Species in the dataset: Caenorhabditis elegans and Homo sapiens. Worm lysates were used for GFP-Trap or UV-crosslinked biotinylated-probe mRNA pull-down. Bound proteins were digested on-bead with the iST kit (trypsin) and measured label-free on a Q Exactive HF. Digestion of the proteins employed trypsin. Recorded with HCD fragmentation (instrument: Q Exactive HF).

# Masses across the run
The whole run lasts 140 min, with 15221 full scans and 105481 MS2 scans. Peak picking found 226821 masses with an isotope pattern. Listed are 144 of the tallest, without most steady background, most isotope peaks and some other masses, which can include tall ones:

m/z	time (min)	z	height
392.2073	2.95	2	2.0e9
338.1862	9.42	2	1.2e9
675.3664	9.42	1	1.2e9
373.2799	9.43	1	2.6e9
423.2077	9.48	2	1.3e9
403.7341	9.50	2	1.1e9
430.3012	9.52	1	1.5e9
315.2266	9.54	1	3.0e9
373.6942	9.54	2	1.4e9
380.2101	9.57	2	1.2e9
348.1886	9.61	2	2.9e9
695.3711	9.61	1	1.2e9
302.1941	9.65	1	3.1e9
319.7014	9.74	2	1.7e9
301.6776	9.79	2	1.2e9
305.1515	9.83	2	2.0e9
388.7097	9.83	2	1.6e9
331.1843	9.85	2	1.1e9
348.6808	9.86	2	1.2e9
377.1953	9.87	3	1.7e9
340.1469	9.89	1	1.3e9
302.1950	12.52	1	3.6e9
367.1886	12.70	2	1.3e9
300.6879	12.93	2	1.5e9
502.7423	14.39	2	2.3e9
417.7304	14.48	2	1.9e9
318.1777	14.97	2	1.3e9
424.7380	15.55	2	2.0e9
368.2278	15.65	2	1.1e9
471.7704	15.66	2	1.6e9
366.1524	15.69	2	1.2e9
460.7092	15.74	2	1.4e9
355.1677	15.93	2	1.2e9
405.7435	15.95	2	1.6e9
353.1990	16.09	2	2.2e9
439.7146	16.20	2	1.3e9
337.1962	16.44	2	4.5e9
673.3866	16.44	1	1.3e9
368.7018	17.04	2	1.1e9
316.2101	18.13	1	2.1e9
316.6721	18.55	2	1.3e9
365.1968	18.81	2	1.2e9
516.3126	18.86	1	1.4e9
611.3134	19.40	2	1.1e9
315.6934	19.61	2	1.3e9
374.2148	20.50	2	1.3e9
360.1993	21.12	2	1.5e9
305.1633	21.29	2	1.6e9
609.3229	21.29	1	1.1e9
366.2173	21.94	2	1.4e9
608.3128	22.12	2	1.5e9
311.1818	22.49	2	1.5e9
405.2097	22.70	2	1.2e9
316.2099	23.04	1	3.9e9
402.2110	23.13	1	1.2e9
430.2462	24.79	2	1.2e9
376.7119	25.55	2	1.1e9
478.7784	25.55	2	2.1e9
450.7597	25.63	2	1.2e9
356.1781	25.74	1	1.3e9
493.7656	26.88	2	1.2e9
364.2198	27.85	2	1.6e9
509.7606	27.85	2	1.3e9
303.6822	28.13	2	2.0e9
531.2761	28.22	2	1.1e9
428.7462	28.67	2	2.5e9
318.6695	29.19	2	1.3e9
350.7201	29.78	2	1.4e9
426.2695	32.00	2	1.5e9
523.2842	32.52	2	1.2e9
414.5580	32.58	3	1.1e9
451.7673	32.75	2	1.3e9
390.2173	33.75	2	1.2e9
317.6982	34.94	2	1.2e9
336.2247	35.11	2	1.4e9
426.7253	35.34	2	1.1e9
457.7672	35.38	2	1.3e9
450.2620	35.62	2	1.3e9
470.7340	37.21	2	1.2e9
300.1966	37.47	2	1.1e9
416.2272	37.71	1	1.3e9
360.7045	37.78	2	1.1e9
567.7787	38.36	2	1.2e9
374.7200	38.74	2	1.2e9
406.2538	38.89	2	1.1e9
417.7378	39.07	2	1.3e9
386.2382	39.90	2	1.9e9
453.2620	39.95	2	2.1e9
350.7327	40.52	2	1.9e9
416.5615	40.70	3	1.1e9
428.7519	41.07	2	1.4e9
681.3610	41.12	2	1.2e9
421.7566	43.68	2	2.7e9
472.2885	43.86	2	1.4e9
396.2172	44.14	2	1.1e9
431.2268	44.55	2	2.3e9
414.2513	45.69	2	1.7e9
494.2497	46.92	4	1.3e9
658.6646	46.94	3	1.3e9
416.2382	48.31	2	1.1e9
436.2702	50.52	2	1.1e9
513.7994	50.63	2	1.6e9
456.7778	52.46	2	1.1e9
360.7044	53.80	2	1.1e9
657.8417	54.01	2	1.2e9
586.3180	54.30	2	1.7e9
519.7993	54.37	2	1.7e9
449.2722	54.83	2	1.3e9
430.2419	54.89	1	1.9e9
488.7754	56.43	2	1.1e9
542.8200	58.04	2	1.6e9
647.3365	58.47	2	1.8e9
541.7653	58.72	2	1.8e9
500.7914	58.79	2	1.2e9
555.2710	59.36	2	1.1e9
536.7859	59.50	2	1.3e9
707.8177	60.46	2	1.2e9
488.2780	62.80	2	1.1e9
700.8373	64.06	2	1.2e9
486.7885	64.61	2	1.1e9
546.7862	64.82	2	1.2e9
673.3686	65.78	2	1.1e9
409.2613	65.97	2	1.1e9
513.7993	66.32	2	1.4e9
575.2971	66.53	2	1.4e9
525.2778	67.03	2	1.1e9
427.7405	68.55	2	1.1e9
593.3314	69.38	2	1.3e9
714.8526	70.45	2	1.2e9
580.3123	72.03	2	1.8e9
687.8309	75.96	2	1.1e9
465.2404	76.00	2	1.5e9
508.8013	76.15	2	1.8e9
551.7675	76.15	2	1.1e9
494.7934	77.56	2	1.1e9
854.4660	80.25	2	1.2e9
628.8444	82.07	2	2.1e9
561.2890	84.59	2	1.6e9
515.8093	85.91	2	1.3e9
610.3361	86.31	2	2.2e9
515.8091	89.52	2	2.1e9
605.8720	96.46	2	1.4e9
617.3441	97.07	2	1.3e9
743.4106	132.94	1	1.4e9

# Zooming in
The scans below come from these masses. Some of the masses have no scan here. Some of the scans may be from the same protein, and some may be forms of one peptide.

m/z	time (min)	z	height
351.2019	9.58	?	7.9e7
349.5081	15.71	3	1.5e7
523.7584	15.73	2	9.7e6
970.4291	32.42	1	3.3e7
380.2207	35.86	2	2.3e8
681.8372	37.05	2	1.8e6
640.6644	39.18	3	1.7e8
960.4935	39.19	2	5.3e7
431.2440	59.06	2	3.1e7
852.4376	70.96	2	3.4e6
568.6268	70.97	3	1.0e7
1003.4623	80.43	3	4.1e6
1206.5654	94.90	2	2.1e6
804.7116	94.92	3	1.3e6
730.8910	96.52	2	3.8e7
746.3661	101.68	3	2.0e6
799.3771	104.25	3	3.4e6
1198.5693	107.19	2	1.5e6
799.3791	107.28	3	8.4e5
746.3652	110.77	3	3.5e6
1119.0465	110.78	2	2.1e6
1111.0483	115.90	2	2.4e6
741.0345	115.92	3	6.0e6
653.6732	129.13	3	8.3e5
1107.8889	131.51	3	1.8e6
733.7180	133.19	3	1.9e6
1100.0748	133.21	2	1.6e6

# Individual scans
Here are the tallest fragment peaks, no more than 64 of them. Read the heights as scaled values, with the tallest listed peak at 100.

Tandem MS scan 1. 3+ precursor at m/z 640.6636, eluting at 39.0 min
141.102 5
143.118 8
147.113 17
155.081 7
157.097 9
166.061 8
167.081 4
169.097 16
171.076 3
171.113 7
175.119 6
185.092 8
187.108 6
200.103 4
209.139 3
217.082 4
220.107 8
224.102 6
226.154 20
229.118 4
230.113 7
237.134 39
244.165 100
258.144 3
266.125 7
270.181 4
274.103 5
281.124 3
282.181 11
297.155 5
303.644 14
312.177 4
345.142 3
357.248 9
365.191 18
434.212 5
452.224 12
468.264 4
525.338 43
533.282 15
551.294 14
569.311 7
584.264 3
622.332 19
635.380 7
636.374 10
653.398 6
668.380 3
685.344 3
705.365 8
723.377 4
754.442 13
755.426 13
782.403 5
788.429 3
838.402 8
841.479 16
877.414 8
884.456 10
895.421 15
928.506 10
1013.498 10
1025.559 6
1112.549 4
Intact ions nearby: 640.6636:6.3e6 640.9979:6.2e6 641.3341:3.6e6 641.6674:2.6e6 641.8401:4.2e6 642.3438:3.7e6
Proposed peptide: VHQSVATDGPSSTQPALPK [high, 99%]
Labelled peaks: 141.102 int(PA-CO) | 143.118 int(VA-CO) | 147.113 y1 | 155.081 int(GP) | 157.097 int(PS-CO) | 167.081 int(PS-H2O) | 169.097 int(PA) | 171.113 int(VA) | 185.092 int(PS) | 187.108 int(SV) | 209.139 a2 | 217.082 int(TD) | 226.154 y2-H2O | 230.113 int(TQ) | 237.134 b2 | 244.165 y2 | 258.144 int(SVA) | 266.125 int(HQ) | 274.103 int(TDG) | 282.181 int(PAL) | 297.155 int(QPA) | 345.142 int(ATDG) | 357.248 y3 | 365.191 b3 | 434.212 b4-H2O | 452.224 b4 | 525.338 y5 | 533.282 b5-H2O | 551.294 b5 | 622.332 b6 | 636.374 y6-NH3 | 653.398 y6 | 685.344 y14^2 | 705.365 b7-H2O | 723.377 b7 | 754.442 y7 | 838.402 b8 | 841.479 y8 | 877.414 b9-H2O | 895.421 b9 | 928.506 y9 | 1025.559 y10

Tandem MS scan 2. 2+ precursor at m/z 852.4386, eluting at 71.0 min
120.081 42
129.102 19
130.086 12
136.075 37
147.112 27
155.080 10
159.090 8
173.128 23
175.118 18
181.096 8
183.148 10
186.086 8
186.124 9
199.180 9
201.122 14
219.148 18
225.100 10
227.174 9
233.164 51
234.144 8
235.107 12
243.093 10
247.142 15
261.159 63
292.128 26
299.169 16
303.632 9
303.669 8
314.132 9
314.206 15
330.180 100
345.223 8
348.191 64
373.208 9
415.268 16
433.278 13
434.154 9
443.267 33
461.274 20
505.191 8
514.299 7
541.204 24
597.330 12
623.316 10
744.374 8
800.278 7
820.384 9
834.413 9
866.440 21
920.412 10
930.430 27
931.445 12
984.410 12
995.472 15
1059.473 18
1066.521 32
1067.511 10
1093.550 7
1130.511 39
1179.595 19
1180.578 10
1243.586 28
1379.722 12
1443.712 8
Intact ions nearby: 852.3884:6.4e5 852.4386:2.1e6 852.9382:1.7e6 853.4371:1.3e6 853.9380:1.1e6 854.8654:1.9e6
Proposed peptide: IFSIIAEGEM[Oxidation]HEAIK [high, 99%]
Labelled peaks: 120.081 F immonium | 129.102 y1-H2O | 130.086 y1-NH3 | 147.112 y1 | 173.128 int(SI-CO) | 199.180 int(II-CO) | 201.122 int(SI) | 227.174 int(II) | 233.164 a2 | 235.107 int(FS) | 261.159 b2 | 314.206 y3-NH3 | 330.180 b3-H2O | 348.191 b3 | 433.278 a4 | 443.267 b4-H2O | 461.274 b4 | 597.330 y5 | 744.374 y6 | 930.430 y8 | 995.472 y9-CH4SO | 1059.473 y9 | 1130.511 y10 | 1179.595 y11-CH4SO | 1243.586 y11 | 1443.712 y13

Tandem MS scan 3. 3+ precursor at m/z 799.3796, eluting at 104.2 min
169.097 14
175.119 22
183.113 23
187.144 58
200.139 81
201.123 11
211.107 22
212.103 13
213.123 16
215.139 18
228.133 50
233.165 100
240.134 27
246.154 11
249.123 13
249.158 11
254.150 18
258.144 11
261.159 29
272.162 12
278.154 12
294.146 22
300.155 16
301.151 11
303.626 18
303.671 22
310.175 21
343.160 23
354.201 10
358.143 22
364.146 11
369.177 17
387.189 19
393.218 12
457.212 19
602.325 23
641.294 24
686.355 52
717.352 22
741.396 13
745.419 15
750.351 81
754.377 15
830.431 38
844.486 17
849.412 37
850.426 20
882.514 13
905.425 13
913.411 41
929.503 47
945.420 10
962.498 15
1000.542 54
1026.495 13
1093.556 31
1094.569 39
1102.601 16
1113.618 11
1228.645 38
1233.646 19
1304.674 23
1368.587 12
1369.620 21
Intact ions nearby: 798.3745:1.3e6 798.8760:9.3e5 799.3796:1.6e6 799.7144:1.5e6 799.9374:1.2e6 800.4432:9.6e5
Proposed peptide: FISGSMAGATAQTFIYPMEVM[Oxidation]K [fairly high, 85%] / FISGSMAGATAQTFIYPM[Oxidation]EVMK [very low, 5%]
The site of the modification is ambiguous.
Labelled peaks under the best match: 233.165 a2 | 240.134 int(ISG-H2O) | 258.144 int(ISG) | 261.159 b2 | 294.146 y2 | 301.151 int(TAQ) | 358.143 int(PME) | 393.218 y3 | 457.212 y7^2 | 686.355 y6-CH4SO | 750.351 y6 | 849.412 y7-CH4SO | 905.425 b10-H2O | 913.411 y7 | 962.498 y8-CH4SO | 1026.495 y8

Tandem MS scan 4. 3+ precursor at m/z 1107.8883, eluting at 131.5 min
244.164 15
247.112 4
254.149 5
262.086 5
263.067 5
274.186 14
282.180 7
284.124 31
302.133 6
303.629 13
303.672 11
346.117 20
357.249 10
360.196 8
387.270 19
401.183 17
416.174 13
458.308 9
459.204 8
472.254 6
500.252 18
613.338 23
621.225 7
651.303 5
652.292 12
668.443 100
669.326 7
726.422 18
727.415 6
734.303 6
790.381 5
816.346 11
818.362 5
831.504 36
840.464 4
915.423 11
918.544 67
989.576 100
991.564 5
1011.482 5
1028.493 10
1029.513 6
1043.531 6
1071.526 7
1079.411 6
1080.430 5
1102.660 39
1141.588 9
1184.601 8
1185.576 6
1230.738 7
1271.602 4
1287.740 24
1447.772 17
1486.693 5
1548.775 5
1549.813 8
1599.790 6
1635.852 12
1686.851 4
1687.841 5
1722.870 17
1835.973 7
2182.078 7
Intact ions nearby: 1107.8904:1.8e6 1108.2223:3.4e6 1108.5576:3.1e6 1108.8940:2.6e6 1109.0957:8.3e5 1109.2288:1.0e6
Proposed peptide: DSVNPGVM[Oxidation]VLLGC[Carbamidomethyl]GALSSTC[Carbamidomethyl]GQLASYPLALVR [high, 99%]
Labelled peaks: 247.112 int(VM[Oxidation]) | 254.149 int(PGV) | 262.086 int(TC[Carbamidomethyl]) | 274.186 y2 | 282.180 int(PLA) | 284.124 b3-H2O | 302.133 b3 | 346.117 int(C[Carbamidomethyl]GQ) | 360.196 int(M[Oxidation]VL) | 387.270 y3 | 401.183 int(PGVM[Oxidation]) | 416.174 b4 | 458.308 y4 | 459.204 int(C[Carbamidomethyl]GQL) | 500.252 int(PGVM[Oxidation]V) | 613.338 int(PGVM[Oxidation]VL) | 651.303 b7-H2O | 652.292 b7-NH3 | 668.443 y6 | 669.326 b7 | 816.346 b8 | 831.504 y7 | 915.423 b9 | 918.544 y8 | 989.576 y9 | 1011.482 b10-NH3 | 1028.493 b10 | 1102.660 y10 | 1141.588 b11 | 1230.738 y11 | 1287.740 y12 | 1447.772 y13 | 1486.693 b15 | 1599.790 b16 | 1635.852 y15 | 1722.870 y16 | 1835.973 y17

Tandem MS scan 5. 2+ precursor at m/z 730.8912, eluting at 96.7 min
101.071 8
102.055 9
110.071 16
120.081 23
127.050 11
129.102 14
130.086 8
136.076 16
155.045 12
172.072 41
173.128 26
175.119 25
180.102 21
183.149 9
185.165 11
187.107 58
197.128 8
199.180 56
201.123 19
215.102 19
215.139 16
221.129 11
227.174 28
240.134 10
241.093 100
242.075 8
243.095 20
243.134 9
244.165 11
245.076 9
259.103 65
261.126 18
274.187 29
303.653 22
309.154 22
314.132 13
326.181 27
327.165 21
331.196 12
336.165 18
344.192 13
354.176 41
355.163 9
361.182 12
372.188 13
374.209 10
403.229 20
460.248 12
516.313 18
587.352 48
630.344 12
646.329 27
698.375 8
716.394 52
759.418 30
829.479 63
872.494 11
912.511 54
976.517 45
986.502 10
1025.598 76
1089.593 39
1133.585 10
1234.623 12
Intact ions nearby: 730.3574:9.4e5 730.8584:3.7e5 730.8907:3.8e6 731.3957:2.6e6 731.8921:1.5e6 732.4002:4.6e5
Proposed peptide: GNSIIM[Oxidation]LEALERV [high, 99%]
Labelled peaks: 102.055 E immonium | 155.045 b2-NH3 | 172.072 b2 | 173.128 int(SI-CO) | 199.180 int(II-CO) | 201.123 int(SI) | 215.139 int(LE-CO) | 227.174 int(II) | 241.093 b3-H2O | 242.075 b3-NH3 | 243.134 int(LE) | 259.103 b3 | 261.126 int(IM[Oxidation]) | 274.187 y2 | 344.192 a4 | 354.176 b4-H2O | 355.163 b4-NH3 | 372.188 b4 | 374.209 int(IIM[Oxidation]) | 403.229 y3 | 516.313 y4 | 587.352 y5 | 716.394 y6 | 829.479 y7 | 912.511 y8-CH4SO | 976.517 y8 | 1025.598 y9-CH4SO | 1089.593 y9

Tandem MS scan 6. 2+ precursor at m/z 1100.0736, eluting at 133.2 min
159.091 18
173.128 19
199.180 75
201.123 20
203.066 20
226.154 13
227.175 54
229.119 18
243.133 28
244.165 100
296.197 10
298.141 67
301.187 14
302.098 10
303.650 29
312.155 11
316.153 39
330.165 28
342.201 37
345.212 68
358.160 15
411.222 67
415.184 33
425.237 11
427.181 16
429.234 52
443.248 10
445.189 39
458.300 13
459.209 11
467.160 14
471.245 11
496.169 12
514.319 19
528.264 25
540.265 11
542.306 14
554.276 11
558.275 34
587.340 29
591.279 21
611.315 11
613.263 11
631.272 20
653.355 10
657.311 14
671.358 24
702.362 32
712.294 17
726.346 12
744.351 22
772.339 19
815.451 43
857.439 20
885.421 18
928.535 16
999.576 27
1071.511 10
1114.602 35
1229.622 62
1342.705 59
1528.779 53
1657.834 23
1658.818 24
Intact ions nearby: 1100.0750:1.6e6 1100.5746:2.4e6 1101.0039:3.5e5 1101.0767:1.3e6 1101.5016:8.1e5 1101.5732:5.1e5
Proposed peptide: IIDSLEWLDDAIIDEITPK [high, 99%]
Labelled peaks: 159.091 W immonium | 173.128 int(SL-CO) | 199.180 a2 | 201.123 int(SL) | 203.066 int(DS) | 226.154 y2-H2O | 227.175 b2 | 229.119 int(ID) | 243.133 int(LE) | 244.165 y2 | 302.098 int(DDA) | 312.155 int(SLE-H2O) | 330.165 int(SLE) | 342.201 b3 | 345.212 y3 | 358.160 int(IDE) | 411.222 b4-H2O | 415.184 int(LDDA) | 429.234 b4 | 445.189 int(DSLE) | 458.300 y4 | 459.209 int(DEIT) | 471.245 int(IIDE) | 587.340 y5 | 653.355 b6-H2O | 671.358 b6 | 702.362 y6 | 815.451 y7 | 857.439 b7 | 928.535 y8 | 999.576 y9 | 1114.602 y10 | 1229.622 y11 | 1342.705 y12 | 1528.779 y13 | 1657.834 y14

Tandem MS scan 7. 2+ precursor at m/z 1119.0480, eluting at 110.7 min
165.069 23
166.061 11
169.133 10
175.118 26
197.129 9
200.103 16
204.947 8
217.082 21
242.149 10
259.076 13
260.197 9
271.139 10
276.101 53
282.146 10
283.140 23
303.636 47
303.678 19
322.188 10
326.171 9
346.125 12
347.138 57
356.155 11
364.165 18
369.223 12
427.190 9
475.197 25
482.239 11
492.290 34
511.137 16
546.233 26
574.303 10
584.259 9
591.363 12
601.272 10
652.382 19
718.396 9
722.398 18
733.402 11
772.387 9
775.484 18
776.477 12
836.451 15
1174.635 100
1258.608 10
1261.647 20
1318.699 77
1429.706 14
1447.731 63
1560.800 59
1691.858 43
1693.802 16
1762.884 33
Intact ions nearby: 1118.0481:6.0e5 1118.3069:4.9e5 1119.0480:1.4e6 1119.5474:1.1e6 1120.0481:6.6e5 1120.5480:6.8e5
Proposed peptide: M[Oxidation]QAQAMLEGSPQLNMVGLFR [high, 99%]
Labelled peaks: 175.118 y1 | 200.103 int(QA) | 242.149 int(QL) | 259.076 b2-NH3 | 271.139 int(AQA) | 276.101 b2 | 283.140 b3-CH4SO | 322.188 y2 | 347.138 b3 | 475.197 b4 | 482.239 b5-CH4SO | 492.290 y4 | 546.233 b5 | 591.363 y5 | 722.398 y6 | 772.387 y14-NH3^2 | 836.451 y7 | 1174.635 y10 | 1318.699 y12 | 1429.706 y13-H2O | 1447.731 y13 | 1560.800 y14 | 1691.858 y15 | 1762.884 y16

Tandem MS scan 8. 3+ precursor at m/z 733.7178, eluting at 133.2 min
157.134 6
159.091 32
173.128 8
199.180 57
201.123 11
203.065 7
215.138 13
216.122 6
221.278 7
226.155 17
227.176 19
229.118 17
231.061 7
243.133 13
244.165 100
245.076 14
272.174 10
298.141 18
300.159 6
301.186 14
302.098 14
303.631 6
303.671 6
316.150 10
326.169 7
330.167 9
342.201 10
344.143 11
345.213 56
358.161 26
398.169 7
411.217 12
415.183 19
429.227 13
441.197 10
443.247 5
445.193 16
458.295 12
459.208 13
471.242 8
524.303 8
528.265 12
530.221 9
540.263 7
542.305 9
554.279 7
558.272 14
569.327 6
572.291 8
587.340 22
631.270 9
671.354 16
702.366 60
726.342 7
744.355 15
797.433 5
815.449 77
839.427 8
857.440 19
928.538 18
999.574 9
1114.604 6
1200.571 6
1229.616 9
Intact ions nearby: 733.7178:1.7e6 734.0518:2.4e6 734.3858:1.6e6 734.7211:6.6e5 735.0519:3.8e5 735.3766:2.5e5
Same neutral mass as scan 6, at another charge and at about the same time. The peaks in common include scan 6's y4, y5, y6, y7, y8, y9, y10 and y11.
Proposed peptide: IIDSLEWLDDAIIDEITPK [high, 99%]
Labelled peaks: 159.091 W immonium | 173.128 int(SL-CO) | 199.180 a2 | 201.123 int(SL) | 203.065 int(DS) | 215.138 int(IT) | 226.155 y2-H2O | 227.176 b2 | 229.118 int(ID) | 231.061 int(DD) | 243.133 int(LE) | 244.165 y2 | 245.076 int(DE) | 298.141 int(IDS-H2O) | 302.098 int(DDA) | 316.150 int(IDS) | 330.167 int(SLE) | 342.201 b3 | 344.143 int(LDD) | 345.213 y3 | 358.161 int(IDE) | 411.217 b4-H2O | 415.183 int(LDDA) | 429.227 b4 | 445.193 int(DSLE) | 458.295 y4 | 459.208 int(DEIT) | 471.242 int(IIDE) | 524.303 b5-H2O | 530.221 int(WLDD) | 569.327 y5-H2O | 587.340 y5 | 671.354 b6 | 702.366 y6 | 797.433 y7-H2O | 815.449 y7 | 839.427 b7-H2O | 857.440 b7 | 928.538 y8 | 999.574 y9 | 1114.604 y10 | 1200.571 b10 | 1229.616 y11

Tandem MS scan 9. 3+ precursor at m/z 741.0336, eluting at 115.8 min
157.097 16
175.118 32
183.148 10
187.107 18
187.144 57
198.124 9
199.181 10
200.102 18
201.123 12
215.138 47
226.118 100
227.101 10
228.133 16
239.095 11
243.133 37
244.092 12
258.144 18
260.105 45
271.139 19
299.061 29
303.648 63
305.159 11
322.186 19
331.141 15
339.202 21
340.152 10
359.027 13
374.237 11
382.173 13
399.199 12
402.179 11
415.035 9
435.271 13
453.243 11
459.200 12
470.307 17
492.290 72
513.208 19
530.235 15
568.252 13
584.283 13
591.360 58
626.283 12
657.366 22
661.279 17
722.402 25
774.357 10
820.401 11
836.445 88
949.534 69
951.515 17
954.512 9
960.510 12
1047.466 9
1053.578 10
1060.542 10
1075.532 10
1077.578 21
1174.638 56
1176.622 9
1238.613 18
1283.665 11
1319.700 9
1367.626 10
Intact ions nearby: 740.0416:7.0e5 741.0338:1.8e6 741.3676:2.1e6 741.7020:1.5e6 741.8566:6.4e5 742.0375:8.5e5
Relative to scan 7, the neutral mass is about 16.00 Da lighter. Recurring here: that scan's y1, y2, y4, y5, y6, y7 and y10. Moved by the same mass: that scan's b2 to 260.105, b3 to 331.141, b4 to 459.200, b5 to 530.235.
Proposed peptide: MQAQAMLEGSPQLNMVGLFR [high, 99%]
Labelled peaks: 157.097 int(VG) | 175.118 y1 | 198.124 int(PQ-CO) | 200.102 int(QA) | 215.138 int(LE-CO) | 226.118 int(PQ) | 228.133 int(LN) | 243.133 int(LE) | 260.105 b2 | 271.139 int(AQA) | 305.159 y2-NH3 | 322.186 y2 | 331.141 b3 | 339.202 int(PQL) | 399.199 int(QAQA) | 402.179 int(AQAM) | 435.271 y3 | 453.243 int(PQLN) | 459.200 b4 | 492.290 y4 | 513.208 b5-NH3 | 530.235 b5 | 584.283 int(PQLNM) | 591.360 y5 | 661.279 b6 | 722.402 y6 | 774.357 b7 | 836.445 y7 | 949.534 y8 | 1047.466 b10 | 1060.542 y9-NH3 | 1077.578 y9 | 1174.638 y10 | 1367.626 b13-H2O

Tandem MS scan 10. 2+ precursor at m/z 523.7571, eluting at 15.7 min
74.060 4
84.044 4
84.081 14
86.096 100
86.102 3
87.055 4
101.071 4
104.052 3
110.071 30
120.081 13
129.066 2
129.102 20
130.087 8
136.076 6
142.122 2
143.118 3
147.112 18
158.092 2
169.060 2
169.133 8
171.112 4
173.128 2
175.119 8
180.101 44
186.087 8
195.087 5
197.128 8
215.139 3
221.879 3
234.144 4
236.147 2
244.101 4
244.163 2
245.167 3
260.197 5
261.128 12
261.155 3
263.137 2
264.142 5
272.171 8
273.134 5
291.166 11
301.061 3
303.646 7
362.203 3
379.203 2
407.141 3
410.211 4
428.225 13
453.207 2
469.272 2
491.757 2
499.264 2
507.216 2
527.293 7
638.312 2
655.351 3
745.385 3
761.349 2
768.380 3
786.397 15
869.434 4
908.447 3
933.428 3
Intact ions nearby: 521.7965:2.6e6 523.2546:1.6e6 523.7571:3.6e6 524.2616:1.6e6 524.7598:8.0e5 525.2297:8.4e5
Proposed peptide: IM[Oxidation]MQVHGSK [high, 99%]
Labelled peaks: 84.044 Q-NH3 immonium | 84.081 K-NH3 immonium | 86.096 L/I immonium | 101.071 Q immonium | 104.052 M immonium | 110.071 H immonium | 129.102 y1-H2O | 130.087 y1-NH3 | 147.112 y1 | 195.087 int(HG) | 197.128 b2-CH4SO | 234.144 y2 | 261.128 b2 | 291.166 y3 | 407.141 int(M[Oxidation]MQ) | 410.211 y4-H2O | 428.225 y4 | 491.757 precursor-CH4SO^2 | 527.293 y5 | 655.351 y6 | 768.380 y7-H2O | 786.397 y7 | 869.434 y8-CH4SO | 933.428 y8

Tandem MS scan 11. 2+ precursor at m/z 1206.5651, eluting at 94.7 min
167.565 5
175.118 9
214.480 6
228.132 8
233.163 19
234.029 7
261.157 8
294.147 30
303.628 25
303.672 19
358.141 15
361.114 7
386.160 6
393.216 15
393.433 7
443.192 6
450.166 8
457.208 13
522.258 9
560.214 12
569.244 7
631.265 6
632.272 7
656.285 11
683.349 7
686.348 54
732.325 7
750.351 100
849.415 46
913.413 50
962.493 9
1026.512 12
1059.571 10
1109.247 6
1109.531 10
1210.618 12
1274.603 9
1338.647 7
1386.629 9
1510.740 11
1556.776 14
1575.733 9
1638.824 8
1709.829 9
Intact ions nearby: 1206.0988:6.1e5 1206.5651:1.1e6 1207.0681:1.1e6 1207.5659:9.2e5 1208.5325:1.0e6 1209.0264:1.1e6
Relative to scan 3, the neutral mass is about 16.00 Da heavier. Shared peaks include scan 3's b2, y2, y3, y6, y7 and y8.
Proposed peptide: FISGSM[Oxidation]AGATAQTFIYPMEVM[Oxidation]K [fairly high, 90%]
Labelled peaks: 233.163 a2 | 261.157 b2 | 294.147 y2 | 358.141 int(PME) | 393.216 y3 | 457.208 int(PMEV) | 522.258 y4 | 686.348 y6-CH4SO | 750.351 y6 | 849.415 y7-CH4SO | 913.413 y7 | 962.493 y8-CH4SO | 1026.512 y8 | 1210.618 y10-CH4SO | 1274.603 y10 | 1386.629 b14 | 1638.824 y15-CH4SO

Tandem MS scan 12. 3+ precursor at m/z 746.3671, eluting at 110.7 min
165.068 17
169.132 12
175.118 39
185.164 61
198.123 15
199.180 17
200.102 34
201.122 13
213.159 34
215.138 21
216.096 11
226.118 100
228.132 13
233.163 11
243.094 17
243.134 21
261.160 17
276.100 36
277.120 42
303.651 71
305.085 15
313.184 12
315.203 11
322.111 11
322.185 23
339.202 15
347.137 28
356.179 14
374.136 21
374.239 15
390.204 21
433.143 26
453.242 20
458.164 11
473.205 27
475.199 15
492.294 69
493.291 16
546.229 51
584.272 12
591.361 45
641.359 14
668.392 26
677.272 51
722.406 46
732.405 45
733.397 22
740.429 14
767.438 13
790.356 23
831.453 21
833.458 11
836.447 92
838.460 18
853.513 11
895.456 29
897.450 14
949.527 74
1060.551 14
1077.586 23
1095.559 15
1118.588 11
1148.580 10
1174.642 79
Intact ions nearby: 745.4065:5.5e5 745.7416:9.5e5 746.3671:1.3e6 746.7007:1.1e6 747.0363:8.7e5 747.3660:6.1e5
The same neutral mass as scan 7, in a different charge state and at about the same time. Recurring here: that scan's b5, y1, y2, y4, y5, y6, y7 and y10.
Proposed peptide: M[Oxidation]QAQAMLEGSPQLNMVGLFR [high, 99%]
Labelled peaks: 175.118 y1 | 198.123 int(PQ-CO) | 200.102 int(QA) | 215.138 int(LE-CO) | 226.118 int(PQ) | 228.132 int(LN) | 233.163 int(LF-CO) | 243.134 int(LE) | 261.160 int(LF) | 276.100 b2 | 322.185 y2 | 339.202 int(PQL) | 347.137 b3 | 453.242 int(PQLN) | 458.164 b4-NH3 | 475.199 b4 | 492.294 y4 | 546.229 b5 | 591.361 y5 | 677.272 b6 | 722.406 y6 | 790.356 b7 | 836.447 y7 | 949.527 y8 | 1060.551 y9-NH3 | 1077.586 y9 | 1174.642 y10

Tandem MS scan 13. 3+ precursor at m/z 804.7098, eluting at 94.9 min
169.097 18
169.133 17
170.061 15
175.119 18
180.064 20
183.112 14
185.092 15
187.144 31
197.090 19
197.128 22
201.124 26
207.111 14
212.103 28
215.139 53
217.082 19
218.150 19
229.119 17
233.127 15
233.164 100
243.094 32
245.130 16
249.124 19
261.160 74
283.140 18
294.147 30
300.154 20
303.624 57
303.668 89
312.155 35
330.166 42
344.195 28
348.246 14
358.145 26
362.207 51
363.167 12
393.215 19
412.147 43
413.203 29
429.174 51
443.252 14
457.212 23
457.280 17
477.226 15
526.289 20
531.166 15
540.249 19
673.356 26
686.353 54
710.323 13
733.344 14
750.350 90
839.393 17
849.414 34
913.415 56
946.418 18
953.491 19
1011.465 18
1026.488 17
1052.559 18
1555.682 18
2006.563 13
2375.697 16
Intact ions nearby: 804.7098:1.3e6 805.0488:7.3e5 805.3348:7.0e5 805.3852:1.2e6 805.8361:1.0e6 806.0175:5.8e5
The same neutral mass as scan 11, in a different charge state and at about the same time. The peaks in common include scan 11's b2, y2, y3, y6, y7 and y8.
Proposed peptide: FISGSM[Oxidation]AGATAQTFIYPMEVM[Oxidation]K [fairly high, 90%]
Labelled peaks: 233.164 a2 | 261.160 b2 | 294.147 y2 | 344.195 int(TFI-H2O) | 358.145 int(PME) | 362.207 int(TFI) | 393.215 y3 | 457.212 y7^2 | 686.353 y6-CH4SO | 710.323 b7 | 750.350 y6 | 849.414 y7-CH4SO | 913.415 y7 | 1026.488 y8

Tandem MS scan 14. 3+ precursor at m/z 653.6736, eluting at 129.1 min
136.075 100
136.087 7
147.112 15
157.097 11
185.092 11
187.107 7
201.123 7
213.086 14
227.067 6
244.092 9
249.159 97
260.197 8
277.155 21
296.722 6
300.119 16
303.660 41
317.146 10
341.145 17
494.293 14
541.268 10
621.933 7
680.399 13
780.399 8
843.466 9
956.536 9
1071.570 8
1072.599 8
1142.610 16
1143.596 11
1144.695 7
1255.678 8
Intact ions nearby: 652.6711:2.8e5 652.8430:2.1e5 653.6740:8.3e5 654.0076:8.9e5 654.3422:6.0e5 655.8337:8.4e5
Proposed peptide: YISPDQLADLYK[Carboxymethyl]SFIK [medium, 75%] / something unlisted [very low, 25%]
Labelled peaks: 136.075 Y immonium | 147.112 y1 | 157.097 int(SP-CO) | 185.092 int(SP) | 201.123 int(IS) | 213.086 int(PD) | 244.092 int(DQ) | 249.159 a2 | 260.197 y2 | 277.155 b2 | 300.119 int(SPD) | 341.145 int(PDQ) | 494.293 y4 | 680.399 y5 | 843.466 y6 | 956.536 y7 | 1071.570 y8 | 1142.610 y9 | 1255.678 y10

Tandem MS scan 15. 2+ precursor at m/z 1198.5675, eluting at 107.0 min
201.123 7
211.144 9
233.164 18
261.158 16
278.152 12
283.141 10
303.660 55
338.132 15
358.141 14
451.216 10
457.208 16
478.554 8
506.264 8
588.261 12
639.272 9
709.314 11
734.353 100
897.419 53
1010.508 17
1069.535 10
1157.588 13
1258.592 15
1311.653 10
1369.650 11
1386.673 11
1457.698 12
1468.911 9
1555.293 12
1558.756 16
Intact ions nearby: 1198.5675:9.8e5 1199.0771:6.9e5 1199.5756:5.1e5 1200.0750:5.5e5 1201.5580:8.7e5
Against scan 13, this peptide measures about 15.99 Da lighter. Recurring here: that scan's b2. Moved by the same mass: that scan's y6 to 734.353, y7 to 897.419, y8 to 1010.508.
Proposed peptide: FISGSM[Oxidation]AGATAQTFIYPMEVMK [high, 99%]
Labelled peaks: 201.123 int(IS) | 233.164 a2 | 261.158 b2 | 278.152 y2 | 358.141 int(PME) | 457.208 int(PMEV) | 506.264 y4 | 639.272 b6 | 734.353 y6 | 897.419 y7 | 1010.508 y8 | 1157.588 y9 | 1258.592 y10 | 1369.650 y11-NH3 | 1386.673 y11 | 1457.698 y12 | 1558.756 y13

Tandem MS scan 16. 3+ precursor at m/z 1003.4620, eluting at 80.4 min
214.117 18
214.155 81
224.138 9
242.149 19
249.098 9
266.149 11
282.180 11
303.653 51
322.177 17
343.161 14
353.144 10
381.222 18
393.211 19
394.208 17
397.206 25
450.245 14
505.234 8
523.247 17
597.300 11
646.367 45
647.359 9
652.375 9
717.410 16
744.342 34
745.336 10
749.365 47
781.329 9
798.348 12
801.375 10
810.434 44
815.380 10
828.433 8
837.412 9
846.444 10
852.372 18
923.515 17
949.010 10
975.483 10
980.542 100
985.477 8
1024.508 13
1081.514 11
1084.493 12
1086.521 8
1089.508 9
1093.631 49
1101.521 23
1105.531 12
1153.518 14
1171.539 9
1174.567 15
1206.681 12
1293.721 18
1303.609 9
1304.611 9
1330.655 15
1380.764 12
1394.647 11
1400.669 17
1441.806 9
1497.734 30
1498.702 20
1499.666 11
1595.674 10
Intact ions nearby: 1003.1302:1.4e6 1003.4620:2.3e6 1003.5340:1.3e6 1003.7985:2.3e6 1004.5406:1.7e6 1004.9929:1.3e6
Proposed peptide: AGC[Carbamidomethyl]RNEKLC[Carbamidomethyl]FIMDESNMLDTGFLER selected as M+2 [low, 50%] / GWTGQESLSDSDPEM[Oxidation]WELLQREKDR [very low, 5%] / something unlisted [low, 45%]
Different peptides fit this precursor.
Labelled peaks under the best match: 798.348 b13^2 | 837.412 y7 | 1081.514 y9 | 1089.508 b9 | 1394.647 y12-NH3

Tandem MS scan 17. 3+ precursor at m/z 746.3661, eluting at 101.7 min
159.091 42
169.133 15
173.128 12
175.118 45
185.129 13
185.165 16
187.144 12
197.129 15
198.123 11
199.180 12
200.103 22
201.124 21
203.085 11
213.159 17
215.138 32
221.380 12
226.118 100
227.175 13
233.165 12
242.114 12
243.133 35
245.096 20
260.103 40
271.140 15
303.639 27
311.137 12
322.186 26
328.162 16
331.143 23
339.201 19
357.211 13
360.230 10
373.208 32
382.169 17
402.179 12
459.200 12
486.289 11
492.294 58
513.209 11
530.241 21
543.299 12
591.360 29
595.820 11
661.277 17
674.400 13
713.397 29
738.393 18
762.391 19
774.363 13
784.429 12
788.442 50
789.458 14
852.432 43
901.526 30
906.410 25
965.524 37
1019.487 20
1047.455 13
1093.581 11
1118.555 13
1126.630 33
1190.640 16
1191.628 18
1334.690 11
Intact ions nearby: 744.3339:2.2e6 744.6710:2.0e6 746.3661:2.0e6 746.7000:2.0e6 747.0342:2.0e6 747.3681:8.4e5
Same precursor as scan 12, but 9 min earlier. A modification may sit on another residue here, which would move the fragments between the two sites. Shared peaks include scan 12's y1, y2, y4 and y5.
Proposed peptide: MQAQAMLEGSPQLNM[Oxidation]VGLFR [high, 99%]
Labelled peaks: 175.118 y1 | 242.114 int(GSP) | 260.103 b2 | 271.140 int(AQA) | 322.186 y2 | 328.162 int(QAQ) | 331.143 b3 | 339.201 int(PQL) | 402.179 int(AQAM) | 459.200 b4 | 492.294 y4 | 513.209 b5-NH3 | 530.241 b5 | 591.360 y5 | 595.820 y10^2 | 661.277 b6 | 674.400 y6-CH4SO | 738.393 y6 | 774.363 b7 | 788.442 y7-CH4SO | 852.432 y7 | 901.526 y8-CH4SO | 965.524 y8 | 1047.455 b10 | 1093.581 y9 | 1126.630 y10-CH4SO | 1190.640 y10 | 1334.690 y12

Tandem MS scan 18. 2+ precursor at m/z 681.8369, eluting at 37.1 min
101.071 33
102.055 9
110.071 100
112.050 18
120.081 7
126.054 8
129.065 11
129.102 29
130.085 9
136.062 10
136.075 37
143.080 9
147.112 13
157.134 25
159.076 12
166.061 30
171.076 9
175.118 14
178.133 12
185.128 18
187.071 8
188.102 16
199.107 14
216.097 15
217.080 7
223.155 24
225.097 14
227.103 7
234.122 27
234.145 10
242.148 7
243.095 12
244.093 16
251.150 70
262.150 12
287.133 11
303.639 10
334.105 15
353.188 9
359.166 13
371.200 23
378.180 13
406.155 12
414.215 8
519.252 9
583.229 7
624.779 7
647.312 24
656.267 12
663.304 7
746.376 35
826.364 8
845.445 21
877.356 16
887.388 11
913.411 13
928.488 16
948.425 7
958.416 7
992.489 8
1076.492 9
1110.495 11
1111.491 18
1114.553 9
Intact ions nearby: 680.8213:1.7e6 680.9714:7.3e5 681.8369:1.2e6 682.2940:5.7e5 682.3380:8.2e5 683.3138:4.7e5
Proposed peptide: ALGEM[Oxidation]VVQQESR [high, 99%]
Labelled peaks: 101.071 Q immonium | 102.055 E immonium | 157.134 a2 | 175.118 y1 | 185.128 b2 | 242.148 b3 | 262.150 y2 | 334.105 int(GEM[Oxidation]) | 519.252 y4 | 647.312 y5 | 746.376 y6 | 845.445 y7 | 928.488 y8-CH4SO | 992.489 y8 | 1114.553 y10-CH4SO
Likely also present: TGQYSGIYDC[Carbamidomethyl]AK [z=2] - 147.112 y1 | 159.076 b2 | 287.133 b3 | 378.180 y3 | 656.267 y5 | 913.411 y8

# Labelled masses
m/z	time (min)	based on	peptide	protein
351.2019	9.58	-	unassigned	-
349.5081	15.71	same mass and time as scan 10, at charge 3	IM[Oxidation]MQVHGSK	SLC25A24
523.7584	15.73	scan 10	IM[Oxidation]MQVHGSK	SLC25A24
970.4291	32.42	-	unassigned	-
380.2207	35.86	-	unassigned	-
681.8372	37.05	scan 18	ALGEM[Oxidation]VVQQESR	FAR2
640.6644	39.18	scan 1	VHQSVATDGPSSTQPALPK	NDUFS7
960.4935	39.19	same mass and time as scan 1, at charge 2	VHQSVATDGPSSTQPALPK	NDUFS7
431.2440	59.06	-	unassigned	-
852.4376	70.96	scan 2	IFSIIAEGEM[Oxidation]HEAIK	IPO5
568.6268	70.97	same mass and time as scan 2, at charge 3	IFSIIAEGEM[Oxidation]HEAIK	IPO5
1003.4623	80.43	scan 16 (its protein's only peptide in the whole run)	AGC[Carbamidomethyl]RNEKLC[Carbamidomethyl]FIMDESNMLDTGFLER selected as M+2 (uncertain)	dhc-1, if the peptide is right (rests on one peptide)
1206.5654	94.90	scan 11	FISGSM[Oxidation]AGATAQTFIYPMEVM[Oxidation]K	SLC25A24
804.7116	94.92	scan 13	FISGSM[Oxidation]AGATAQTFIYPMEVM[Oxidation]K	SLC25A24
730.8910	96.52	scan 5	GNSIIM[Oxidation]LEALERV	SNRPGP15 (or a close relative)
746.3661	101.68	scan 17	MQAQAMLEGSPQLNM[Oxidation]VGLFR	SLC25A24
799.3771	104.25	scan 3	FISGSMAGATAQTFIYPMEVM[Oxidation]K (site uncertain)	SLC25A24
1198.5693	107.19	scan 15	FISGSM[Oxidation]AGATAQTFIYPMEVMK	SLC25A24
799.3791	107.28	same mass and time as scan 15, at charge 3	FISGSM[Oxidation]AGATAQTFIYPMEVMK	SLC25A24
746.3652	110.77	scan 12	M[Oxidation]QAQAMLEGSPQLNMVGLFR	SLC25A24
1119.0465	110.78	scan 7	M[Oxidation]QAQAMLEGSPQLNMVGLFR	SLC25A24
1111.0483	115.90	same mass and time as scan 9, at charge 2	MQAQAMLEGSPQLNMVGLFR	SLC25A24
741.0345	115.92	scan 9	MQAQAMLEGSPQLNMVGLFR	SLC25A24
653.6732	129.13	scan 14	YISPDQLADLYK[Carboxymethyl]SFIK (uncertain)	ENO1, if the peptide is right
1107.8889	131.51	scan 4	DSVNPGVM[Oxidation]VLLGC[Carbamidomethyl]GALSSTC[Carbamidomethyl]GQLASYPLALVR	SLC25A24
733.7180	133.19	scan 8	IIDSLEWLDDAIIDEITPK	FAR2
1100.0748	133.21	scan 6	IIDSLEWLDDAIIDEITPK	FAR2

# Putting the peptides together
- Scans 3, 4, 7, 9, 10, 11, 12, 13, 15 and 17: 4 peptides of Mitochondrial adenyl nucleotide antiporter SLC25A24 (SLC25A24, Q6NUK1, Homo sapiens). These scans cover residues 220-228, 292-313, 379-410 and 413-432 of its 477 residues.
- Scans 6, 8 and 18: 2 peptides of Fatty acyl-CoA reductase 2 (FAR2, Q96K12, Homo sapiens). These scans cover residues 177-195 and 209-220 of its 515 residues.